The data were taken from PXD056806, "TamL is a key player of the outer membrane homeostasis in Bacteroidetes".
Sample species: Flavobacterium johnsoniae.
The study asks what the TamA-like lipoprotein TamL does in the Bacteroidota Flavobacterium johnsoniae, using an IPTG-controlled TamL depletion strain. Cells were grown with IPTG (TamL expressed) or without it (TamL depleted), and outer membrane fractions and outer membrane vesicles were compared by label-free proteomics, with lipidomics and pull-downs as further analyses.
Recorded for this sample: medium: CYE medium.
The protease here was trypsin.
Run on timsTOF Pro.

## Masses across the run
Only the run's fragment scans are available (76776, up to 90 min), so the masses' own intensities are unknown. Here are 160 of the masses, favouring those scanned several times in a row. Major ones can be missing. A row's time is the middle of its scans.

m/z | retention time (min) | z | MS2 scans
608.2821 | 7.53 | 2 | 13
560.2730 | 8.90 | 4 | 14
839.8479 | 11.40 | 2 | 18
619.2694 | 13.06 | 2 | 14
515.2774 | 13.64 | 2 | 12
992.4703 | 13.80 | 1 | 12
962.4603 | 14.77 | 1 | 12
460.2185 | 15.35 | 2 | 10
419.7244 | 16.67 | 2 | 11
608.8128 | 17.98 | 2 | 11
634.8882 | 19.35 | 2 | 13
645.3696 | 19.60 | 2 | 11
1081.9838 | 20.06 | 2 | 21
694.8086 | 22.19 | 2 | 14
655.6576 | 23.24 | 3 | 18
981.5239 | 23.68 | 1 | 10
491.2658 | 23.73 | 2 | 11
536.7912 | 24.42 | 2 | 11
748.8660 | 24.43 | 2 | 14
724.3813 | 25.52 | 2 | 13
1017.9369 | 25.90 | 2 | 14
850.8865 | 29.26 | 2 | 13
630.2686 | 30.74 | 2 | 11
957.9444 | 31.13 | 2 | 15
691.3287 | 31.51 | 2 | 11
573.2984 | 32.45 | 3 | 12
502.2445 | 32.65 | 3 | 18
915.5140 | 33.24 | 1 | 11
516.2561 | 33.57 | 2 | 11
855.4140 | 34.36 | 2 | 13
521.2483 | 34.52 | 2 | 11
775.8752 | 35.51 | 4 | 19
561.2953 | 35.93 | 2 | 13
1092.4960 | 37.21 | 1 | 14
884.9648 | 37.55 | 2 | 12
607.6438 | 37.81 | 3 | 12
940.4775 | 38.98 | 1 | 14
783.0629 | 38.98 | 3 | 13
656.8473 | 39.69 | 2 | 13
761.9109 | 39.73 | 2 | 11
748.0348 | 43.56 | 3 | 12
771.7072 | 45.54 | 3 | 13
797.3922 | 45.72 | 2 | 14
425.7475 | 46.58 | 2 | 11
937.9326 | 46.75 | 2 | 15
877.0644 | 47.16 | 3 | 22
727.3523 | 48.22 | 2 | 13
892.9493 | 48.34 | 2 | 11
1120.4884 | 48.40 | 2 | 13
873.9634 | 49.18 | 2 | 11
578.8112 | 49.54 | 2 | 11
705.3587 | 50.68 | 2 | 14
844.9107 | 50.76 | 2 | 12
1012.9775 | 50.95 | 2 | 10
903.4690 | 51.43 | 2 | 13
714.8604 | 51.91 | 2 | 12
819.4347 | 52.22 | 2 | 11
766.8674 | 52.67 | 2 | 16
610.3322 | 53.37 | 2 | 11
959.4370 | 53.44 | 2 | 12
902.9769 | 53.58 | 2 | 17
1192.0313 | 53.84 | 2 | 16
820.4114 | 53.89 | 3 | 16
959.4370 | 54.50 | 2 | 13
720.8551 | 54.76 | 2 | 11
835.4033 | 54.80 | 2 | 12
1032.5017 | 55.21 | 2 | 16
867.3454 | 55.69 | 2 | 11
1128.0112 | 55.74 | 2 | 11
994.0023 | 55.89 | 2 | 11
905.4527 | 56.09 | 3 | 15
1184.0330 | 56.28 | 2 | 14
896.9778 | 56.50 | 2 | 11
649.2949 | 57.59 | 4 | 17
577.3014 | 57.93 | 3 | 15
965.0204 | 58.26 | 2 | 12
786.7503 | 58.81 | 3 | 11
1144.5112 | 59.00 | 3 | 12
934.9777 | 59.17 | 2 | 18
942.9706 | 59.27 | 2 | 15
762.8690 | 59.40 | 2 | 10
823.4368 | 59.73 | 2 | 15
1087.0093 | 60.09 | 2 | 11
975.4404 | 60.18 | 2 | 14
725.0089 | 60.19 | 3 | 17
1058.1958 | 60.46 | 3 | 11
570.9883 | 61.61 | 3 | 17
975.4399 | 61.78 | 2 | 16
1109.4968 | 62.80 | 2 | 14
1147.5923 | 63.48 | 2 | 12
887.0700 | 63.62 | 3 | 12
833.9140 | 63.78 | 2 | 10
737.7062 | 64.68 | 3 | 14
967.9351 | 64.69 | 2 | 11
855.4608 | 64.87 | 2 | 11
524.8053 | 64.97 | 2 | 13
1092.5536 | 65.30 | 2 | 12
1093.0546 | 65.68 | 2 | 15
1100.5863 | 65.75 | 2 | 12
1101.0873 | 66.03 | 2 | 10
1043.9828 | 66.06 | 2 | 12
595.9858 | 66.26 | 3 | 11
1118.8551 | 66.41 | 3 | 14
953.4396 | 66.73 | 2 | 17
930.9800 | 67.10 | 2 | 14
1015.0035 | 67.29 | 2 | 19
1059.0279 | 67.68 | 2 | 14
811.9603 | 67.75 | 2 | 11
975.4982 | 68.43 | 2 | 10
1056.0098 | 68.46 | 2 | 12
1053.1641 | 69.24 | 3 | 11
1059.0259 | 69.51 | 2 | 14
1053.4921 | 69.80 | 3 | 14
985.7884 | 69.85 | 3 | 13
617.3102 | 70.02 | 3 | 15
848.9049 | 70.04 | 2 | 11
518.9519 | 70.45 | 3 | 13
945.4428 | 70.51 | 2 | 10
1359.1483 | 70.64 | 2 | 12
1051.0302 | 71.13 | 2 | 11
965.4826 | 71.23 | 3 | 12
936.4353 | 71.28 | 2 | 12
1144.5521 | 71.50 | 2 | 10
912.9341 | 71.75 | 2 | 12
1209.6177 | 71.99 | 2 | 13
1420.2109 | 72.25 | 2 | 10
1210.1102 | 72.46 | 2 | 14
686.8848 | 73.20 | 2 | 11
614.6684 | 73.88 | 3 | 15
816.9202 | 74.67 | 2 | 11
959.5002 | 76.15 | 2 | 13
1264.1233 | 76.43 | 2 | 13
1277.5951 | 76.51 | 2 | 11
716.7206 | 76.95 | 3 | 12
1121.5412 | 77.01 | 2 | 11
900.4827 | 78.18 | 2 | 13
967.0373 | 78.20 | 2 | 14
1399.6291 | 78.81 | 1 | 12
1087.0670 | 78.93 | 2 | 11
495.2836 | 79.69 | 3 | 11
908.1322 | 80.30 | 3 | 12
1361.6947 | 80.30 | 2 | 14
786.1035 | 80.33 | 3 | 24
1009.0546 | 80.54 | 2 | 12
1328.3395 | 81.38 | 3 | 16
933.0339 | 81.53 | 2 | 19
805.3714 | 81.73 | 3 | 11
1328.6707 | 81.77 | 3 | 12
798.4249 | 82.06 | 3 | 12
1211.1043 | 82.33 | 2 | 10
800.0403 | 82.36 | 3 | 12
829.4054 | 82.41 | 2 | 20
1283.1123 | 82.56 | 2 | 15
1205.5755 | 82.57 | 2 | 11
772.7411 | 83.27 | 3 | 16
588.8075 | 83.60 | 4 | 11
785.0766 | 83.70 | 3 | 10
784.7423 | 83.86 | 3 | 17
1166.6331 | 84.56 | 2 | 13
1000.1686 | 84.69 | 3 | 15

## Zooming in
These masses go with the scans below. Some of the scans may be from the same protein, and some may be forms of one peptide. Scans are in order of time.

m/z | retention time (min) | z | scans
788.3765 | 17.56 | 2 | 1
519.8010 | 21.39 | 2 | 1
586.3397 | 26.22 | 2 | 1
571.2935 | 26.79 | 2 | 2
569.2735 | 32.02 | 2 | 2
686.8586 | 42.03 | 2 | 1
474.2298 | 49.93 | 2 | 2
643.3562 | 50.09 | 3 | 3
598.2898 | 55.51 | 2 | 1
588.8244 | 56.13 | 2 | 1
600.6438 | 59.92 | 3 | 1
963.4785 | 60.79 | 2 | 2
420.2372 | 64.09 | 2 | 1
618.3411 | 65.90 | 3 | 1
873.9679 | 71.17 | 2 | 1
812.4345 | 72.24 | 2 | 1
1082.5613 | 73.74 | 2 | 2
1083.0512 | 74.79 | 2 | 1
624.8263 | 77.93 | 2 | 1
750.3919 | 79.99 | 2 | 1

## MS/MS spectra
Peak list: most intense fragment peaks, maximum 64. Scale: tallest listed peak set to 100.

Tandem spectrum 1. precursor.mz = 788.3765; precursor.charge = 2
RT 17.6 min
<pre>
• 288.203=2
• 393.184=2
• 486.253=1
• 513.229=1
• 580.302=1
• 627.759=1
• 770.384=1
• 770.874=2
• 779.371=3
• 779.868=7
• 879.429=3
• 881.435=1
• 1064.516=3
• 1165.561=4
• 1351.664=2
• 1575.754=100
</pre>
Marked peaks: 288.203 y2 | 580.302 y4 | 879.429 y7 | 1064.516 y9 | 1165.561 y10 | 1351.664 y12 | 393.184 b4-H2O | 779.371 precursor-H2O^2+ | 779.868 precursor-NH3^2+ | 1575.754 precursor
Interpretation: HSSVTNANGQYEIR
Posterior probability: 90%

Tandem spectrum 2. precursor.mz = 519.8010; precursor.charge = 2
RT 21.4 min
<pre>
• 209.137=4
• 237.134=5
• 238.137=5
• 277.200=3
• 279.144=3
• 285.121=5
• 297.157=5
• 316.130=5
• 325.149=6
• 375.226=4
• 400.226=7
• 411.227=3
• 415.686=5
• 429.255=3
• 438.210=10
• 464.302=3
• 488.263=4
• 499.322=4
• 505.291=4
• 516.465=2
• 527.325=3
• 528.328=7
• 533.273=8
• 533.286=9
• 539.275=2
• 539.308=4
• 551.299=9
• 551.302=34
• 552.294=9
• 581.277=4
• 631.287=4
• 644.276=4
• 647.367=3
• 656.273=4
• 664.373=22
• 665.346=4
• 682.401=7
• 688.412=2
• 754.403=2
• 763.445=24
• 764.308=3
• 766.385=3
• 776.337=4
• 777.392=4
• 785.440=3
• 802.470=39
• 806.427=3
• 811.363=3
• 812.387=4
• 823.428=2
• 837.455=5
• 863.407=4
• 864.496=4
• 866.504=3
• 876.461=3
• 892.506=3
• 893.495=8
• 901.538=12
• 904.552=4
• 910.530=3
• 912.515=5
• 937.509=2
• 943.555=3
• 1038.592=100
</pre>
Marked peaks: 375.226 y3 | 688.412 y6 | 802.470 y7 | 901.538 y8 | 237.134 b2 | 438.210 b4 | 551.299 b5 | 664.373 b6 | 763.445 b7 | 892.506 b8 | 785.440 y7-NH3 | 533.286 b5-H2O | 209.137 a2 | 864.496 a8 | 1038.592 precursor
Interpretation: HVNSILVEK
Posterior probability: 99%

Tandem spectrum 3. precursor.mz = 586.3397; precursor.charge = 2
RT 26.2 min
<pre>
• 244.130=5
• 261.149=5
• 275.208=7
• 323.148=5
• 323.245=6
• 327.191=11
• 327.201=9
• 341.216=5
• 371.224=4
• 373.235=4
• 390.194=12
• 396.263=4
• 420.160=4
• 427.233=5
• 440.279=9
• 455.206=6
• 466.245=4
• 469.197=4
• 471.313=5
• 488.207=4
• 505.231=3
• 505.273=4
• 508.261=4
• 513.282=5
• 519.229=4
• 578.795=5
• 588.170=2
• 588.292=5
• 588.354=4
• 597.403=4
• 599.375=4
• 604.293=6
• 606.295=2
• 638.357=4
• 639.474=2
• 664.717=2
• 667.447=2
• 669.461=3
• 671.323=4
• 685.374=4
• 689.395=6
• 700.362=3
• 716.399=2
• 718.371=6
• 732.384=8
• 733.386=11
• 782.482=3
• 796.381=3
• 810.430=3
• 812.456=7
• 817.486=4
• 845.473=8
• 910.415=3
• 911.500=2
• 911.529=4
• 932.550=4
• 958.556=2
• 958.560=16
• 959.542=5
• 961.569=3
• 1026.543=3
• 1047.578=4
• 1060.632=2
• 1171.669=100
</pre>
Marked peaks: 390.194 y3 | 505.231 y4 | 604.293 y5 | 732.384 y6 | 845.473 y7 | 958.556 y8 | 327.201 b4 | 440.279 b5 | 667.447 b7 | 782.482 b8 | 911.529 b9 | 513.282 b10^2+ | 244.130 y2-NH3 | 488.207 y4-NH3 | 1171.669 precursor
Interpretation: GGVIIKVDENK
Posterior probability: 99%

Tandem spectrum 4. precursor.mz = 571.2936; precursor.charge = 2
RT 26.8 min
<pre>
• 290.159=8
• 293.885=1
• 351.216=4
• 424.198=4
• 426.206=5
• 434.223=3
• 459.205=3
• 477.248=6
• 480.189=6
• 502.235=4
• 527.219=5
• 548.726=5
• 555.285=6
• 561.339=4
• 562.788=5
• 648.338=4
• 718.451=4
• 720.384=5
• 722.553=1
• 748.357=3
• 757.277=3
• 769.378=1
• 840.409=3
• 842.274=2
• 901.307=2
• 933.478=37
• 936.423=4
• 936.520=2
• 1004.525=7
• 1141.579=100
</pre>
Marked peaks: 434.223 y4 | 648.338 y6 | 933.478 y9 | 1004.525 y10 | 290.159 b3-H2O | 562.788 precursor-NH3^2+ | 1141.579 precursor
Interpretation: HAVDAITAGMR
Posterior probability: 90%

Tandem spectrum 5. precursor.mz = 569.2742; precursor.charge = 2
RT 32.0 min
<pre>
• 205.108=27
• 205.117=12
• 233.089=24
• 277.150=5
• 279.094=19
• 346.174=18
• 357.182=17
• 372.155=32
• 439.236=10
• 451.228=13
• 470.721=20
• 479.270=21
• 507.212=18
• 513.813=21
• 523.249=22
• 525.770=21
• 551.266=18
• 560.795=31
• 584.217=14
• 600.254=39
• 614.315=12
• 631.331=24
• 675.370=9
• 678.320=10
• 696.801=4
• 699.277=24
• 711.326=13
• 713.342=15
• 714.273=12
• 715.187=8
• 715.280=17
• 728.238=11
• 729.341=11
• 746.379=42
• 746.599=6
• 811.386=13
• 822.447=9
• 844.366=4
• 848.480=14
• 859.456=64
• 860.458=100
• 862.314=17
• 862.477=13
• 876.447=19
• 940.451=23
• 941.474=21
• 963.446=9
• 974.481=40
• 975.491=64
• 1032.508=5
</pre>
Marked peaks: 631.331 y5 | 746.379 y6 | 859.456 y7 | 974.481 y8 | 279.094 b2 | 507.212 b4 | 614.315 y5-NH3 | 729.341 y6-NH3 | 372.155 int(QNE)
Interpretation: YDLDQNEIK
Posterior probability: 99%

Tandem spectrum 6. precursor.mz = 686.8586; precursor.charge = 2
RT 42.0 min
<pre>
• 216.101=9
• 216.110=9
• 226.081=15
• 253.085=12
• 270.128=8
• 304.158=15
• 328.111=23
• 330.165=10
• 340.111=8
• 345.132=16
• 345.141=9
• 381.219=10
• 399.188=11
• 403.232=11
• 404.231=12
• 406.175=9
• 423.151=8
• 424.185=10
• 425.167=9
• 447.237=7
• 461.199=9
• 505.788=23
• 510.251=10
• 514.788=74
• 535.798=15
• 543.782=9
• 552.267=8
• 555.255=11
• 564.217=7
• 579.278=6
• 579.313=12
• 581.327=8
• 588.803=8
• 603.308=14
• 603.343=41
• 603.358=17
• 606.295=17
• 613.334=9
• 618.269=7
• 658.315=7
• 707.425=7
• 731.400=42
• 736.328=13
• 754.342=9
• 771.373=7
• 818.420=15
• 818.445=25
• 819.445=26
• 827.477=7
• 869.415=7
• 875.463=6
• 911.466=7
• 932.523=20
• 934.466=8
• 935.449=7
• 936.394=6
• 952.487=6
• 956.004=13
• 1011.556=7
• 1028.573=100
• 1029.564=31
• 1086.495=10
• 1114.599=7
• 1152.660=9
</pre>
Marked peaks: 304.158 y2 | 403.232 y3 | 603.343 y5 | 731.400 y6 | 818.445 y7 | 1028.573 y9 | 514.788 y9^2+ | 579.313 y10^2+ | 216.101 b2 | 345.141 b3 | 1011.556 y9-NH3 | 505.788 y9-H2O^2+ | 328.111 b3-NH3 | 424.185 b4-H2O | 425.167 b4-NH3 | 952.487 b9-H2O
Interpretation: TNEPLSQSLVER
Posterior probability: 99%

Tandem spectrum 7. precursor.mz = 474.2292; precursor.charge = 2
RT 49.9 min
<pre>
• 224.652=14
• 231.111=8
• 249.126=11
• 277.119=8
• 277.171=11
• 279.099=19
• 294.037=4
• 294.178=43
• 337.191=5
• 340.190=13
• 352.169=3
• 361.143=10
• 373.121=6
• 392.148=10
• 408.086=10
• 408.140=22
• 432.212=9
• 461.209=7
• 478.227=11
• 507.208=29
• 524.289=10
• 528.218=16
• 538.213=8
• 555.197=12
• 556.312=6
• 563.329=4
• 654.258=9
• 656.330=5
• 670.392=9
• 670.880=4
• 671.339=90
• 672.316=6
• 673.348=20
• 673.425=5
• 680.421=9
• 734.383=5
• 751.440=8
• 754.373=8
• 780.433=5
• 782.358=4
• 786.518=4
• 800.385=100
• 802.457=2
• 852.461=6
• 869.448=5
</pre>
Marked peaks: 294.178 y2 | 556.312 y4 | 671.339 y5 | 800.385 y6 | 277.119 b2 | 392.148 b3 | 782.358 y6-H2O | 249.126 a2 | 279.099 int(DY) | 408.140 int(EDY) | 507.208 int(EDYV)
Interpretation: FEDYVFK
Posterior probability: 95%

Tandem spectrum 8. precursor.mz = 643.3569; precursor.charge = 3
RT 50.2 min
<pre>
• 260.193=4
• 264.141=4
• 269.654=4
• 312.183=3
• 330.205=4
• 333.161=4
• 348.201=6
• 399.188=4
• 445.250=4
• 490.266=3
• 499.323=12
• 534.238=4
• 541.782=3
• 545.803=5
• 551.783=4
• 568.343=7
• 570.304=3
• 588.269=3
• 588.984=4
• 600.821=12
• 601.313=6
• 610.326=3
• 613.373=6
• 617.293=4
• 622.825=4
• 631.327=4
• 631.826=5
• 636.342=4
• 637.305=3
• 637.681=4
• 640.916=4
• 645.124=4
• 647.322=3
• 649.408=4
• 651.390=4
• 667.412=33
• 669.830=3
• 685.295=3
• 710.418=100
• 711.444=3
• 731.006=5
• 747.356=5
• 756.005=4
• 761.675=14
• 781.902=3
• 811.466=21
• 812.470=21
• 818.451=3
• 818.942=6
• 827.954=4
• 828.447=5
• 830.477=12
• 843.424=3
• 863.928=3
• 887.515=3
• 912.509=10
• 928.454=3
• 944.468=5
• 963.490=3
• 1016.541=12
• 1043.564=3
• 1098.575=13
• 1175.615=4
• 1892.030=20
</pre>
Marked peaks: 260.193 y2 | 499.323 y5 | 613.373 y6 | 710.418 y7 | 811.466 y8 | 912.509 y9 | 1098.575 y11 | 631.327 y12^2+ | 568.343 b5 | 667.412 b6 | 830.477 b7 | 1016.541 b9 | 649.408 b6-H2O | 812.470 b7-H2O | 600.821 b11-H2O^2+ | 601.313 b11-NH3^2+ | 637.681 precursor-NH3^3+ | 631.826 y12^2+ 13C
Interpretation: KQPITVYGETTPNPAALK
Posterior probability: 99%

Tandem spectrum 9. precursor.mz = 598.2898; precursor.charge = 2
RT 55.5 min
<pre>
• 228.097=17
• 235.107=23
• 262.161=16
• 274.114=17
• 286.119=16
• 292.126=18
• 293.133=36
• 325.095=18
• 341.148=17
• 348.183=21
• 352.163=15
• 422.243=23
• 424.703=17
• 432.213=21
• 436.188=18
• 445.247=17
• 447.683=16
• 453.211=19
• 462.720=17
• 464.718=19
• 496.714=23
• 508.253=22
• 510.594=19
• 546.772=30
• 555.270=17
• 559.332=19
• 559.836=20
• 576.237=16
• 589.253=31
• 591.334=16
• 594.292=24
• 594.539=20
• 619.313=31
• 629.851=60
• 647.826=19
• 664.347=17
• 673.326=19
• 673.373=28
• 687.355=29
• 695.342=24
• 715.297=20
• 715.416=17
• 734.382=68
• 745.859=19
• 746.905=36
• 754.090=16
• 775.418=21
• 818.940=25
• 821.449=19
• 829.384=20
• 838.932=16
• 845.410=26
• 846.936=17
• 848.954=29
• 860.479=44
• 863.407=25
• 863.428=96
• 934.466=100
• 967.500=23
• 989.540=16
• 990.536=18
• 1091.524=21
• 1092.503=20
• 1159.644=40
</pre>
Marked peaks: 348.183 y3 | 734.382 y6 | 863.428 y7 | 432.213 y7^2+ | 934.466 y8 | 845.410 y7-H2O
Interpretation: NFAEWSLSNK
Posterior probability: 90%

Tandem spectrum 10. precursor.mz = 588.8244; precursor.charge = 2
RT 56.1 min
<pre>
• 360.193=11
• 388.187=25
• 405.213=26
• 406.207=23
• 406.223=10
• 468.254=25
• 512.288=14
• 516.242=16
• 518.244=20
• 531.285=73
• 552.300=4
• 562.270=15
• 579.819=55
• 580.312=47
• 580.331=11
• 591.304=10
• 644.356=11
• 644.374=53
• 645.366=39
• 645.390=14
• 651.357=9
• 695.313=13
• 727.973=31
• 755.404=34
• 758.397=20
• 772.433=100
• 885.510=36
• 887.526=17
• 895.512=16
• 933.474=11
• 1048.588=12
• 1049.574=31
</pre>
Marked peaks: 531.285 y4 | 644.374 y5 | 772.433 y6 | 885.510 y7 | 1048.588 y8 | 405.213 b3 | 755.404 y6-NH3 | 388.187 b3-NH3 | 516.242 b4-NH3 | 579.819 precursor-H2O^2+ | 580.312 precursor-NH3^2+
Interpretation: QYLQLENLR
Posterior probability: 99%

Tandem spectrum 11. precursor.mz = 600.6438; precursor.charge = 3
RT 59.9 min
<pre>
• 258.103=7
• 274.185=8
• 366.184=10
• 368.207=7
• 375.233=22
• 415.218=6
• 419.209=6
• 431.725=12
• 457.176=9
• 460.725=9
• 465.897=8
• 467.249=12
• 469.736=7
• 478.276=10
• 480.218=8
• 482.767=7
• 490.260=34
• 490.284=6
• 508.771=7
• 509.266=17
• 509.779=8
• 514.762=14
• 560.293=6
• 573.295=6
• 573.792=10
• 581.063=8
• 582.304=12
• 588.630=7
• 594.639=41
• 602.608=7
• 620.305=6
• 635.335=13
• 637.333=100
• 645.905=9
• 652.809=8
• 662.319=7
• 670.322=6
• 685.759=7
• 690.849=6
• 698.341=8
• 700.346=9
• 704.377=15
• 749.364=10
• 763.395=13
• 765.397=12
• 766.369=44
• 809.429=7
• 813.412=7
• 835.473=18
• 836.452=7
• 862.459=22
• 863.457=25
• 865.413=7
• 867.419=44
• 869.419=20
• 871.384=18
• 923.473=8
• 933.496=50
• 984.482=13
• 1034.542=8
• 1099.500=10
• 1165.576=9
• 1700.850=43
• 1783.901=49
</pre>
Marked peaks: 274.185 y2 | 490.260 y4 | 637.333 y5 | 766.369 y6 | 867.419 y7 | 469.736 y8^2+ | 1700.850 y16 | 478.276 b5 | 763.395 b8 | 862.459 b9 | 431.725 b9^2+ | 933.496 b10 | 467.249 b10^2+ | 1034.542 b11 | 582.304 b12^2+ | 813.412 b16^2+ | 620.305 y5-NH3 | 460.725 y8-H2O^2+ | 652.809 y12-H2O^2+ | 508.771 b11-H2O^2+ | 573.295 b12-H2O^2+ | 594.639 precursor-H2O^3+
Interpretation: VGAIHPGMVATEFSEVR
Posterior probability: 99%

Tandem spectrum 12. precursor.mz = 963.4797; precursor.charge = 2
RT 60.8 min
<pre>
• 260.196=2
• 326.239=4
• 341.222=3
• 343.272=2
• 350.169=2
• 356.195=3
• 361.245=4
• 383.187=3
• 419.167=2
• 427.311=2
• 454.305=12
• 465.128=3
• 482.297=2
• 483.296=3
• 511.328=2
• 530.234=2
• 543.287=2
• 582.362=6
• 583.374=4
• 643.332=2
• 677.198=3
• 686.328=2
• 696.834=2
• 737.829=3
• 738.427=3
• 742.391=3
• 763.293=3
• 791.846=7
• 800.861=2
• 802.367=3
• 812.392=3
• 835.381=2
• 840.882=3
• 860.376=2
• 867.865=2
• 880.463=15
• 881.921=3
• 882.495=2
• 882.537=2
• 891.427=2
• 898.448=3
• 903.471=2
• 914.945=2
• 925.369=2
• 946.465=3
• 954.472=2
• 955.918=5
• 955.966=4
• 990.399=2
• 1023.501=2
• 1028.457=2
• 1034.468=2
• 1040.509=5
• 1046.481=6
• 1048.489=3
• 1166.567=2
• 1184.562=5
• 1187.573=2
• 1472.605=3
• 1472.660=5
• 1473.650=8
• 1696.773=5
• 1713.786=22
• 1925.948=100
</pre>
Marked peaks: 260.196 y2 | 361.245 y3 | 880.463 y8 | 1040.509 y9 | 1184.562 y11 | 1472.660 y14 | 800.861 y15^2+ | 1713.786 y16 | 326.239 b3 | 454.305 b4 | 511.328 b5 | 582.362 b6 | 742.391 b7 | 1046.481 b10 | 1023.501 y9-NH3 | 1166.567 y11-H2O | 791.846 y15-H2O^2+ | 1696.773 y16-NH3 | 812.392 b8-NH3 | 1028.457 b10-H2O | 954.472 precursor-H2O^2+ | 1925.948 precursor | 350.169 int(TFT)
Interpretation: VILQGAC[Carbamidomethyl]SGC[Carbamidomethyl]PSSTFTLK
Posterior probability: 99%

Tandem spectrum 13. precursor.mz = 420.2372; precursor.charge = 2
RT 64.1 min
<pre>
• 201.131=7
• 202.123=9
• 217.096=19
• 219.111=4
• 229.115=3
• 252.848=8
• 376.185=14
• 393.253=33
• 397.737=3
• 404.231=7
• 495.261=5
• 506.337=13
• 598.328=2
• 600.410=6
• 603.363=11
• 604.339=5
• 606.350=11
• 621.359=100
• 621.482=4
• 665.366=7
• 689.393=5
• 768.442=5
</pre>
Marked peaks: 393.253 y3 | 506.337 y4 | 621.359 y5 | 768.442 y6 | 219.111 b2 | 603.363 y5-H2O | 604.339 y5-NH3
Interpretation: AFDIFVK
Posterior probability: 99%

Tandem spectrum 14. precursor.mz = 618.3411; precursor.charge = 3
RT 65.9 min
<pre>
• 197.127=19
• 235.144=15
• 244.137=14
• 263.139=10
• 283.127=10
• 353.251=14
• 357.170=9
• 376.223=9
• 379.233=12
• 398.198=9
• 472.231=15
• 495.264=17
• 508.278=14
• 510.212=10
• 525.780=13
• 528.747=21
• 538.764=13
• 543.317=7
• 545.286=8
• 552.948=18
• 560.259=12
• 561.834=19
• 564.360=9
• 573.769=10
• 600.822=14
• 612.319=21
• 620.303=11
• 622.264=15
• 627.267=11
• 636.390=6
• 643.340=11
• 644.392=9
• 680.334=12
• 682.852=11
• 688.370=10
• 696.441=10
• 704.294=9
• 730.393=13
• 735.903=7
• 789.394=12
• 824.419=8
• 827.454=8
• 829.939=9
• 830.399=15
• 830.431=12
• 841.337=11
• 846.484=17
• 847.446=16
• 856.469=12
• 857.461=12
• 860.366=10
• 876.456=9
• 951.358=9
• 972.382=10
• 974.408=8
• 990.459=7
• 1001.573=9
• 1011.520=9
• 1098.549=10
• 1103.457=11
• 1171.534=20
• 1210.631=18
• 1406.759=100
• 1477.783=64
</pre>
Marked peaks: 847.446 y7 | 1210.631 y10 | 1406.759 y12 | 263.139 b2 | 376.223 b3 | 830.431 y7-NH3 | 730.393 y13-H2O^2+ | 235.144 a2 | 688.370 int(PVISYQ)
Interpretation: YVIAPVISYQIDDKTK
Posterior probability: 90%

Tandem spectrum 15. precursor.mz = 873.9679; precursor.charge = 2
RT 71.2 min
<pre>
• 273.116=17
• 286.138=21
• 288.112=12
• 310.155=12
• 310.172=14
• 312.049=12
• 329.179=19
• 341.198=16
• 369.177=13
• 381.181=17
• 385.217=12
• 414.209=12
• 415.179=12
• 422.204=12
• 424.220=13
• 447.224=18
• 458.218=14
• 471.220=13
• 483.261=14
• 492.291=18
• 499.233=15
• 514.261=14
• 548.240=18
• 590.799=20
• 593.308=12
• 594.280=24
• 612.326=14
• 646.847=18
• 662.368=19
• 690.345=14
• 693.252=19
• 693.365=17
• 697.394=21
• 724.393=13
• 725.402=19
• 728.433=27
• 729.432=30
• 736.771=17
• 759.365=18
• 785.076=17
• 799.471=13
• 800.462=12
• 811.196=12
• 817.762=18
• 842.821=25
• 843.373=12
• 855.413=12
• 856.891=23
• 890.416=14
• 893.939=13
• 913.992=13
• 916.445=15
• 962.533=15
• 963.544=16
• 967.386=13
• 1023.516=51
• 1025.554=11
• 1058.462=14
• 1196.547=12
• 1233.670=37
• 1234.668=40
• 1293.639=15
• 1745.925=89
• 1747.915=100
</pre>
Marked peaks: 310.172 y2 | 424.220 y3 | 1023.516 y9 | 1233.670 y11 | 273.116 b3 | 514.261 b5 | 724.393 b7 | 1025.554 b10 | 369.177 b4-NH3 | 593.308 b6-H2O | 594.280 b6-NH3 | 1234.668 y11 13C
Interpretation: ANSLQPIPFGNAINYK
Posterior probability: 90%

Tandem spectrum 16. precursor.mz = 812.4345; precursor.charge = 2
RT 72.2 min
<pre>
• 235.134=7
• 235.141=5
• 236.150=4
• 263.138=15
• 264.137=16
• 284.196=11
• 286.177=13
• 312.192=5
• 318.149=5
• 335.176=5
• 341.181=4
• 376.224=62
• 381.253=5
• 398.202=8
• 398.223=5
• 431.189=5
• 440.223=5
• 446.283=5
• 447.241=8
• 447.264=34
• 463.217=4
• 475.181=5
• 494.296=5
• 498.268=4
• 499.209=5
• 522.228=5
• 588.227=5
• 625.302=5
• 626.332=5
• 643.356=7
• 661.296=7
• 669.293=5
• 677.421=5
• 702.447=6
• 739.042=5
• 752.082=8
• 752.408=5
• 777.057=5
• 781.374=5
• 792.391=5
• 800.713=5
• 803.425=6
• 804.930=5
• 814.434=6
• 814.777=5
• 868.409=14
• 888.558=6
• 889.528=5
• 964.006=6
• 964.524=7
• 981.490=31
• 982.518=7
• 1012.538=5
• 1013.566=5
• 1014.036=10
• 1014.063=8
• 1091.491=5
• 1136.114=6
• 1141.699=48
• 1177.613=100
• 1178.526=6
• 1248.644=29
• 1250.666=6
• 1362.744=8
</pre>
Against scan 14, the neutral mass is about 229.15 Da lighter. The peaks in common include scan 14's b2 and b3. Moved by the same mass: scan 14's y10 to 981.490 (y8 here), y12 to 1177.613 (y10 here).
Marked peaks: 781.374 y6 | 868.409 y7 | 981.490 y8 | 1177.613 y10 | 1248.644 y11 | 263.138 b2 | 376.224 b3 | 447.264 b4 | 1362.744 b12 | 235.141 a2 | 803.425 precursor-H2O^2+ | 284.196 int(VIA) | 381.253 int(VIAP)
Interpretation: YVIAPVISYQIDDK
Posterior probability: 99%

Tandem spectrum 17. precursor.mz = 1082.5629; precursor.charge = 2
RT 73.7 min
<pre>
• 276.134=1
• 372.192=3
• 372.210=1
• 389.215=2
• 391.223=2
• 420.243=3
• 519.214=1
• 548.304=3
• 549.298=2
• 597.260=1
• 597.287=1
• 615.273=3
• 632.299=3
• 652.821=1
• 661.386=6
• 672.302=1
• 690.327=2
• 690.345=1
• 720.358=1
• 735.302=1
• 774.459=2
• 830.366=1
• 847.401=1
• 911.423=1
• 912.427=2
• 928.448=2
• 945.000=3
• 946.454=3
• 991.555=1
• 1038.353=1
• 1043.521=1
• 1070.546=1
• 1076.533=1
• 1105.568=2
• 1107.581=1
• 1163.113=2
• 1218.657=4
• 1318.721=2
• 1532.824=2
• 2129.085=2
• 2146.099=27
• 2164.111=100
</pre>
Marked peaks: 420.243 y4 | 548.304 y5 | 661.386 y6 | 774.459 y7 | 1105.568 y10 | 1218.657 y11 | 1532.824 y15 | 945.000 y18^2+ | 276.134 b2 | 389.215 b3 | 632.299 b5 | 847.401 b8 | 946.454 b9 | 372.192 b3-NH3 | 615.273 b5-NH3 | 672.302 b6-NH3 | 830.366 b8-NH3 | 928.448 b9-H2O | 2164.111 precursor
Interpretation: QFIENGGTVLDESLIQTATK
Posterior probability: 99%

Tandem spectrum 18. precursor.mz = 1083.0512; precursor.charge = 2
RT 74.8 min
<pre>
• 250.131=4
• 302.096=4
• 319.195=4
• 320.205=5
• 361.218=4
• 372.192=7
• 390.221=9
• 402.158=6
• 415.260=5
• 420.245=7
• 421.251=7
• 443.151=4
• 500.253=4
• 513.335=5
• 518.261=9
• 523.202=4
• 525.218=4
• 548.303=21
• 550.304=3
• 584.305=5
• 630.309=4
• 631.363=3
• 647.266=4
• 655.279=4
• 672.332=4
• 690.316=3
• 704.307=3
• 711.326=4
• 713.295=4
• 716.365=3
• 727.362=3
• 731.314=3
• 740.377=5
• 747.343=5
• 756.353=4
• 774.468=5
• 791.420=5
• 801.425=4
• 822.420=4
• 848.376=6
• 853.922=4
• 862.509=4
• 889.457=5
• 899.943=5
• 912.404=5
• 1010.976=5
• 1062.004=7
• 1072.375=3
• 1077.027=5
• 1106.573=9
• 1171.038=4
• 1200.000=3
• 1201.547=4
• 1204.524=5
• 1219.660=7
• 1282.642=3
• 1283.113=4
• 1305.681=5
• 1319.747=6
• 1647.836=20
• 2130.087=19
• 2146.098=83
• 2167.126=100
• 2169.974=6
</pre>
Relative to scan 17, this peptide measures about 0.98 Da heavier. The peaks in common include scan 17's y4, y5 and y7. Shifted by that mass: scan 17's b8 to 848.376.
Marked peaks: 319.195 y3 | 420.245 y4 | 548.303 y5 | 774.468 y7 | 1647.836 y16 | 518.261 b4 | 690.316 b6 | 747.343 b7 | 848.376 b8 | 372.192 b3-NH3 | 500.253 b4-H2O | 361.218 a3
Interpretation: QFIEN[Deamidated]GGTVLDESLIQTATK
Posterior probability: 80%
Competing matches: none of these (20%)

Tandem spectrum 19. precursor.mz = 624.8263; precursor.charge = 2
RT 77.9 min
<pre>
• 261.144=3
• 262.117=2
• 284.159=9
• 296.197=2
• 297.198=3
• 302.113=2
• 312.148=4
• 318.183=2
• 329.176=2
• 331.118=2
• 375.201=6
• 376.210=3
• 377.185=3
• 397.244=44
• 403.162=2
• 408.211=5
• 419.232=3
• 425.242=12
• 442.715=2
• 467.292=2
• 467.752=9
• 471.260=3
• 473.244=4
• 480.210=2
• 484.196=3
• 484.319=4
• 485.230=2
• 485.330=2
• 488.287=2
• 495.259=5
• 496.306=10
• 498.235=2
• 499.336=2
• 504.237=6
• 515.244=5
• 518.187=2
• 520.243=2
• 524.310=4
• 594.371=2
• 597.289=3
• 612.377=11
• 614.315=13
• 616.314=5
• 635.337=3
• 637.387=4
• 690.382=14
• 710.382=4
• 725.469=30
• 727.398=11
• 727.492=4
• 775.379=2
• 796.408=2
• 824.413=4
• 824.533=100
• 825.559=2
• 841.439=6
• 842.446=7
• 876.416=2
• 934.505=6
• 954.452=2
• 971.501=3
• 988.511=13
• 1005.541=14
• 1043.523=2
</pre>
Marked peaks: 261.144 y2 | 408.211 y3 | 635.337 y5 | 515.244 b5 | 614.315 b6 | 727.398 b7 | 841.439 b8 | 988.511 b9 | 597.289 b6-NH3 | 824.413 b8-NH3 | 616.314 precursor-NH3^2+
Interpretation: ITNDAVINFLE
Posterior probability: 99%

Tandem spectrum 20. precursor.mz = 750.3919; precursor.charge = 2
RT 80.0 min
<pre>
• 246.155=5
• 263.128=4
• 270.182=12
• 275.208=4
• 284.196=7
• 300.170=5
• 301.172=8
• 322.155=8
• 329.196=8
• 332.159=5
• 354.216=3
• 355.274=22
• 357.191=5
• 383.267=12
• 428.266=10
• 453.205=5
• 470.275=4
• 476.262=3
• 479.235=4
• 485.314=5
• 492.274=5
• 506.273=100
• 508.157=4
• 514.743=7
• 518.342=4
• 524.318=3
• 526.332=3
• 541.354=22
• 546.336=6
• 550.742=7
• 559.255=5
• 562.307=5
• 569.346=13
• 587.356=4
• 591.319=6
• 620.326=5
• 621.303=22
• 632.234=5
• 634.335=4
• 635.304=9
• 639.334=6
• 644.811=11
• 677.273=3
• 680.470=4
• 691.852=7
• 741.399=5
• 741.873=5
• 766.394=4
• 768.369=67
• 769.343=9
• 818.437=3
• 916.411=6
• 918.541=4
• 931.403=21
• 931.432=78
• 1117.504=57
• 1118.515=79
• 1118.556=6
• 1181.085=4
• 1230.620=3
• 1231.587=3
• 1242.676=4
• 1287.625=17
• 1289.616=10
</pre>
Marked peaks: 246.155 y2 | 506.273 y4 | 621.303 y5 | 768.369 y6 | 931.432 y7 | 1117.504 y8 | 559.255 y8^2+ | 1287.625 y10 | 270.182 b3 | 383.267 b4 | 569.346 b5 | 550.742 y8-NH3^2+ | 635.304 y10-H2O^2+ | 691.852 y11-H2O^2+ | 541.354 a5 | 741.873 precursor-NH3^2+ | 284.196 int(IGL) | 300.170 int(LW) | 332.159 int(PYA) | 357.191 int(GLW) | 470.275 int(IGLW) | 1118.515 y8 13C
Interpretation: VIGLWYFDPYAR
Posterior probability: 99%

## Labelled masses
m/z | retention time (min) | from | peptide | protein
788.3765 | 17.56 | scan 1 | HSSVTNANGQYEIR | TonB-dependent siderophore receptor (A5FEN2)
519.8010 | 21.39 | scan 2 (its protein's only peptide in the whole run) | HVNSILVEK | DUF3822 family protein (A0A1J7CER2) (rests on one peptide)
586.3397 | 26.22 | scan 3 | GGVIIKVDENK | Fe-S cluster biogenesis protein NfuA, 4Fe-4S-binding domain (A0A1M5G3D3)
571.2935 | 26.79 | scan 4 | HAVDAITAGMR | NADP-dependent 3-hydroxy acid dehydrogenase YdfG (A0A1M5S394)
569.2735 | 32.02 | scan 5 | YDLDQNEIK | Peptidyl-dipeptidase Dcp Metallo peptidase. MEROPS family M03A (A0A1M5GA07)
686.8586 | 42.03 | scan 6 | TNEPLSQSLVER | Peptidyl-dipeptidase Dcp Metallo peptidase. MEROPS family M03A (A0A1M5GA07)
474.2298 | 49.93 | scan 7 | FEDYVFK | Pimeloyl-ACP methyl ester carboxylesterase (A0A1M5PX51)
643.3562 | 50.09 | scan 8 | KQPITVYGETTPNPAALK | Fe-S cluster biogenesis protein NfuA, 4Fe-4S-binding domain (A0A1M5G3D3)
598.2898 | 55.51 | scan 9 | NFAEWSLSNK | Peptidyl-dipeptidase Dcp Metallo peptidase. MEROPS family M03A (A0A1M5GA07)
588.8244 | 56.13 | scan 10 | QYLQLENLR | Peptidyl-dipeptidase Dcp Metallo peptidase. MEROPS family M03A (A0A1M5GA07)
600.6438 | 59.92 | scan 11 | VGAIHPGMVATEFSEVR | NADP-dependent 3-hydroxy acid dehydrogenase YdfG (A0A1M5S394)
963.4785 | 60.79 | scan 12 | VILQGAC[Carbamidomethyl]SGC[Carbamidomethyl]PSSTFTLK | Fe-S cluster biogenesis protein NfuA, 4Fe-4S-binding domain (A0A1M5G3D3)
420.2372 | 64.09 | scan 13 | AFDIFVK | Peptidyl-dipeptidase Dcp Metallo peptidase. MEROPS family M03A (A0A1M5GA07)
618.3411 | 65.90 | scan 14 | YVIAPVISYQIDDKTK | TonB-dependent siderophore receptor (A5FEN2)
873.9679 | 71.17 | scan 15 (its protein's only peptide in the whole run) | ANSLQPIPFGNAINYK | Glutamyl-tRNA synthetase (A0A1M5RKQ5) (rests on one peptide)
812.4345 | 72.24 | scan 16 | YVIAPVISYQIDDK | TonB-dependent siderophore receptor (A5FEN2)
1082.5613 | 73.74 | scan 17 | QFIENGGTVLDESLIQTATK | Fe-S cluster biogenesis protein NfuA, 4Fe-4S-binding domain (A0A1M5G3D3)
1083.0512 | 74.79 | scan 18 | QFIEN[Deamidated]GGTVLDESLIQTATK (uncertain) | Fe-S cluster biogenesis protein NfuA, 4Fe-4S-binding domain (A0A1M5G3D3), if the peptide is right
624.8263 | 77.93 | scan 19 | ITNDAVINFLE | Pimeloyl-ACP methyl ester carboxylesterase (A0A1M5PX51)
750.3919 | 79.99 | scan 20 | VIGLWYFDPYAR | Peptidyl-dipeptidase Dcp Metallo peptidase. MEROPS family M03A (A0A1M5GA07)

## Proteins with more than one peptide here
- Scans 1, 14 and 16: 3 peptides of TonB-dependent siderophore receptor (Fjoh_3320, A5FEN2). These scans cover residues 53-66 and 300-315 of its 807 residues.
- Scans 3, 8, 12 and 17: 4 peptides of Fe-S cluster biogenesis protein NfuA, 4Fe-4S-binding domain (SAMN05444388_101237, A0A1M5G3D3). These scans cover residues 96-106, 109-126, 194-213 and 265-282 of its 305 residues. Scan 18 may belong here too.
- Scans 4 and 11: 2 peptides of NADP-dependent 3-hydroxy acid dehydrogenase YdfG (SAMN05444388_109101, A0A1M5S394). These scans cover residues 156-166 and 176-192 of its 250 residues.
- Scans 5, 6, 9, 10, 13 and 20: 6 peptides of Peptidyl-dipeptidase Dcp Metallo peptidase. MEROPS family M03A (SAMN05444388_101320, A0A1M5GA07). These scans cover residues 247-253, 285-294, 354-371, 412-423 and 530-541 of its 687 residues.
- Scans 7 and 19: 2 peptides of Pimeloyl-ACP methyl ester carboxylesterase (SAMN05444388_10690, A0A1M5PX51). These scans cover residues 25-31 and 302-312 of its 312 residues.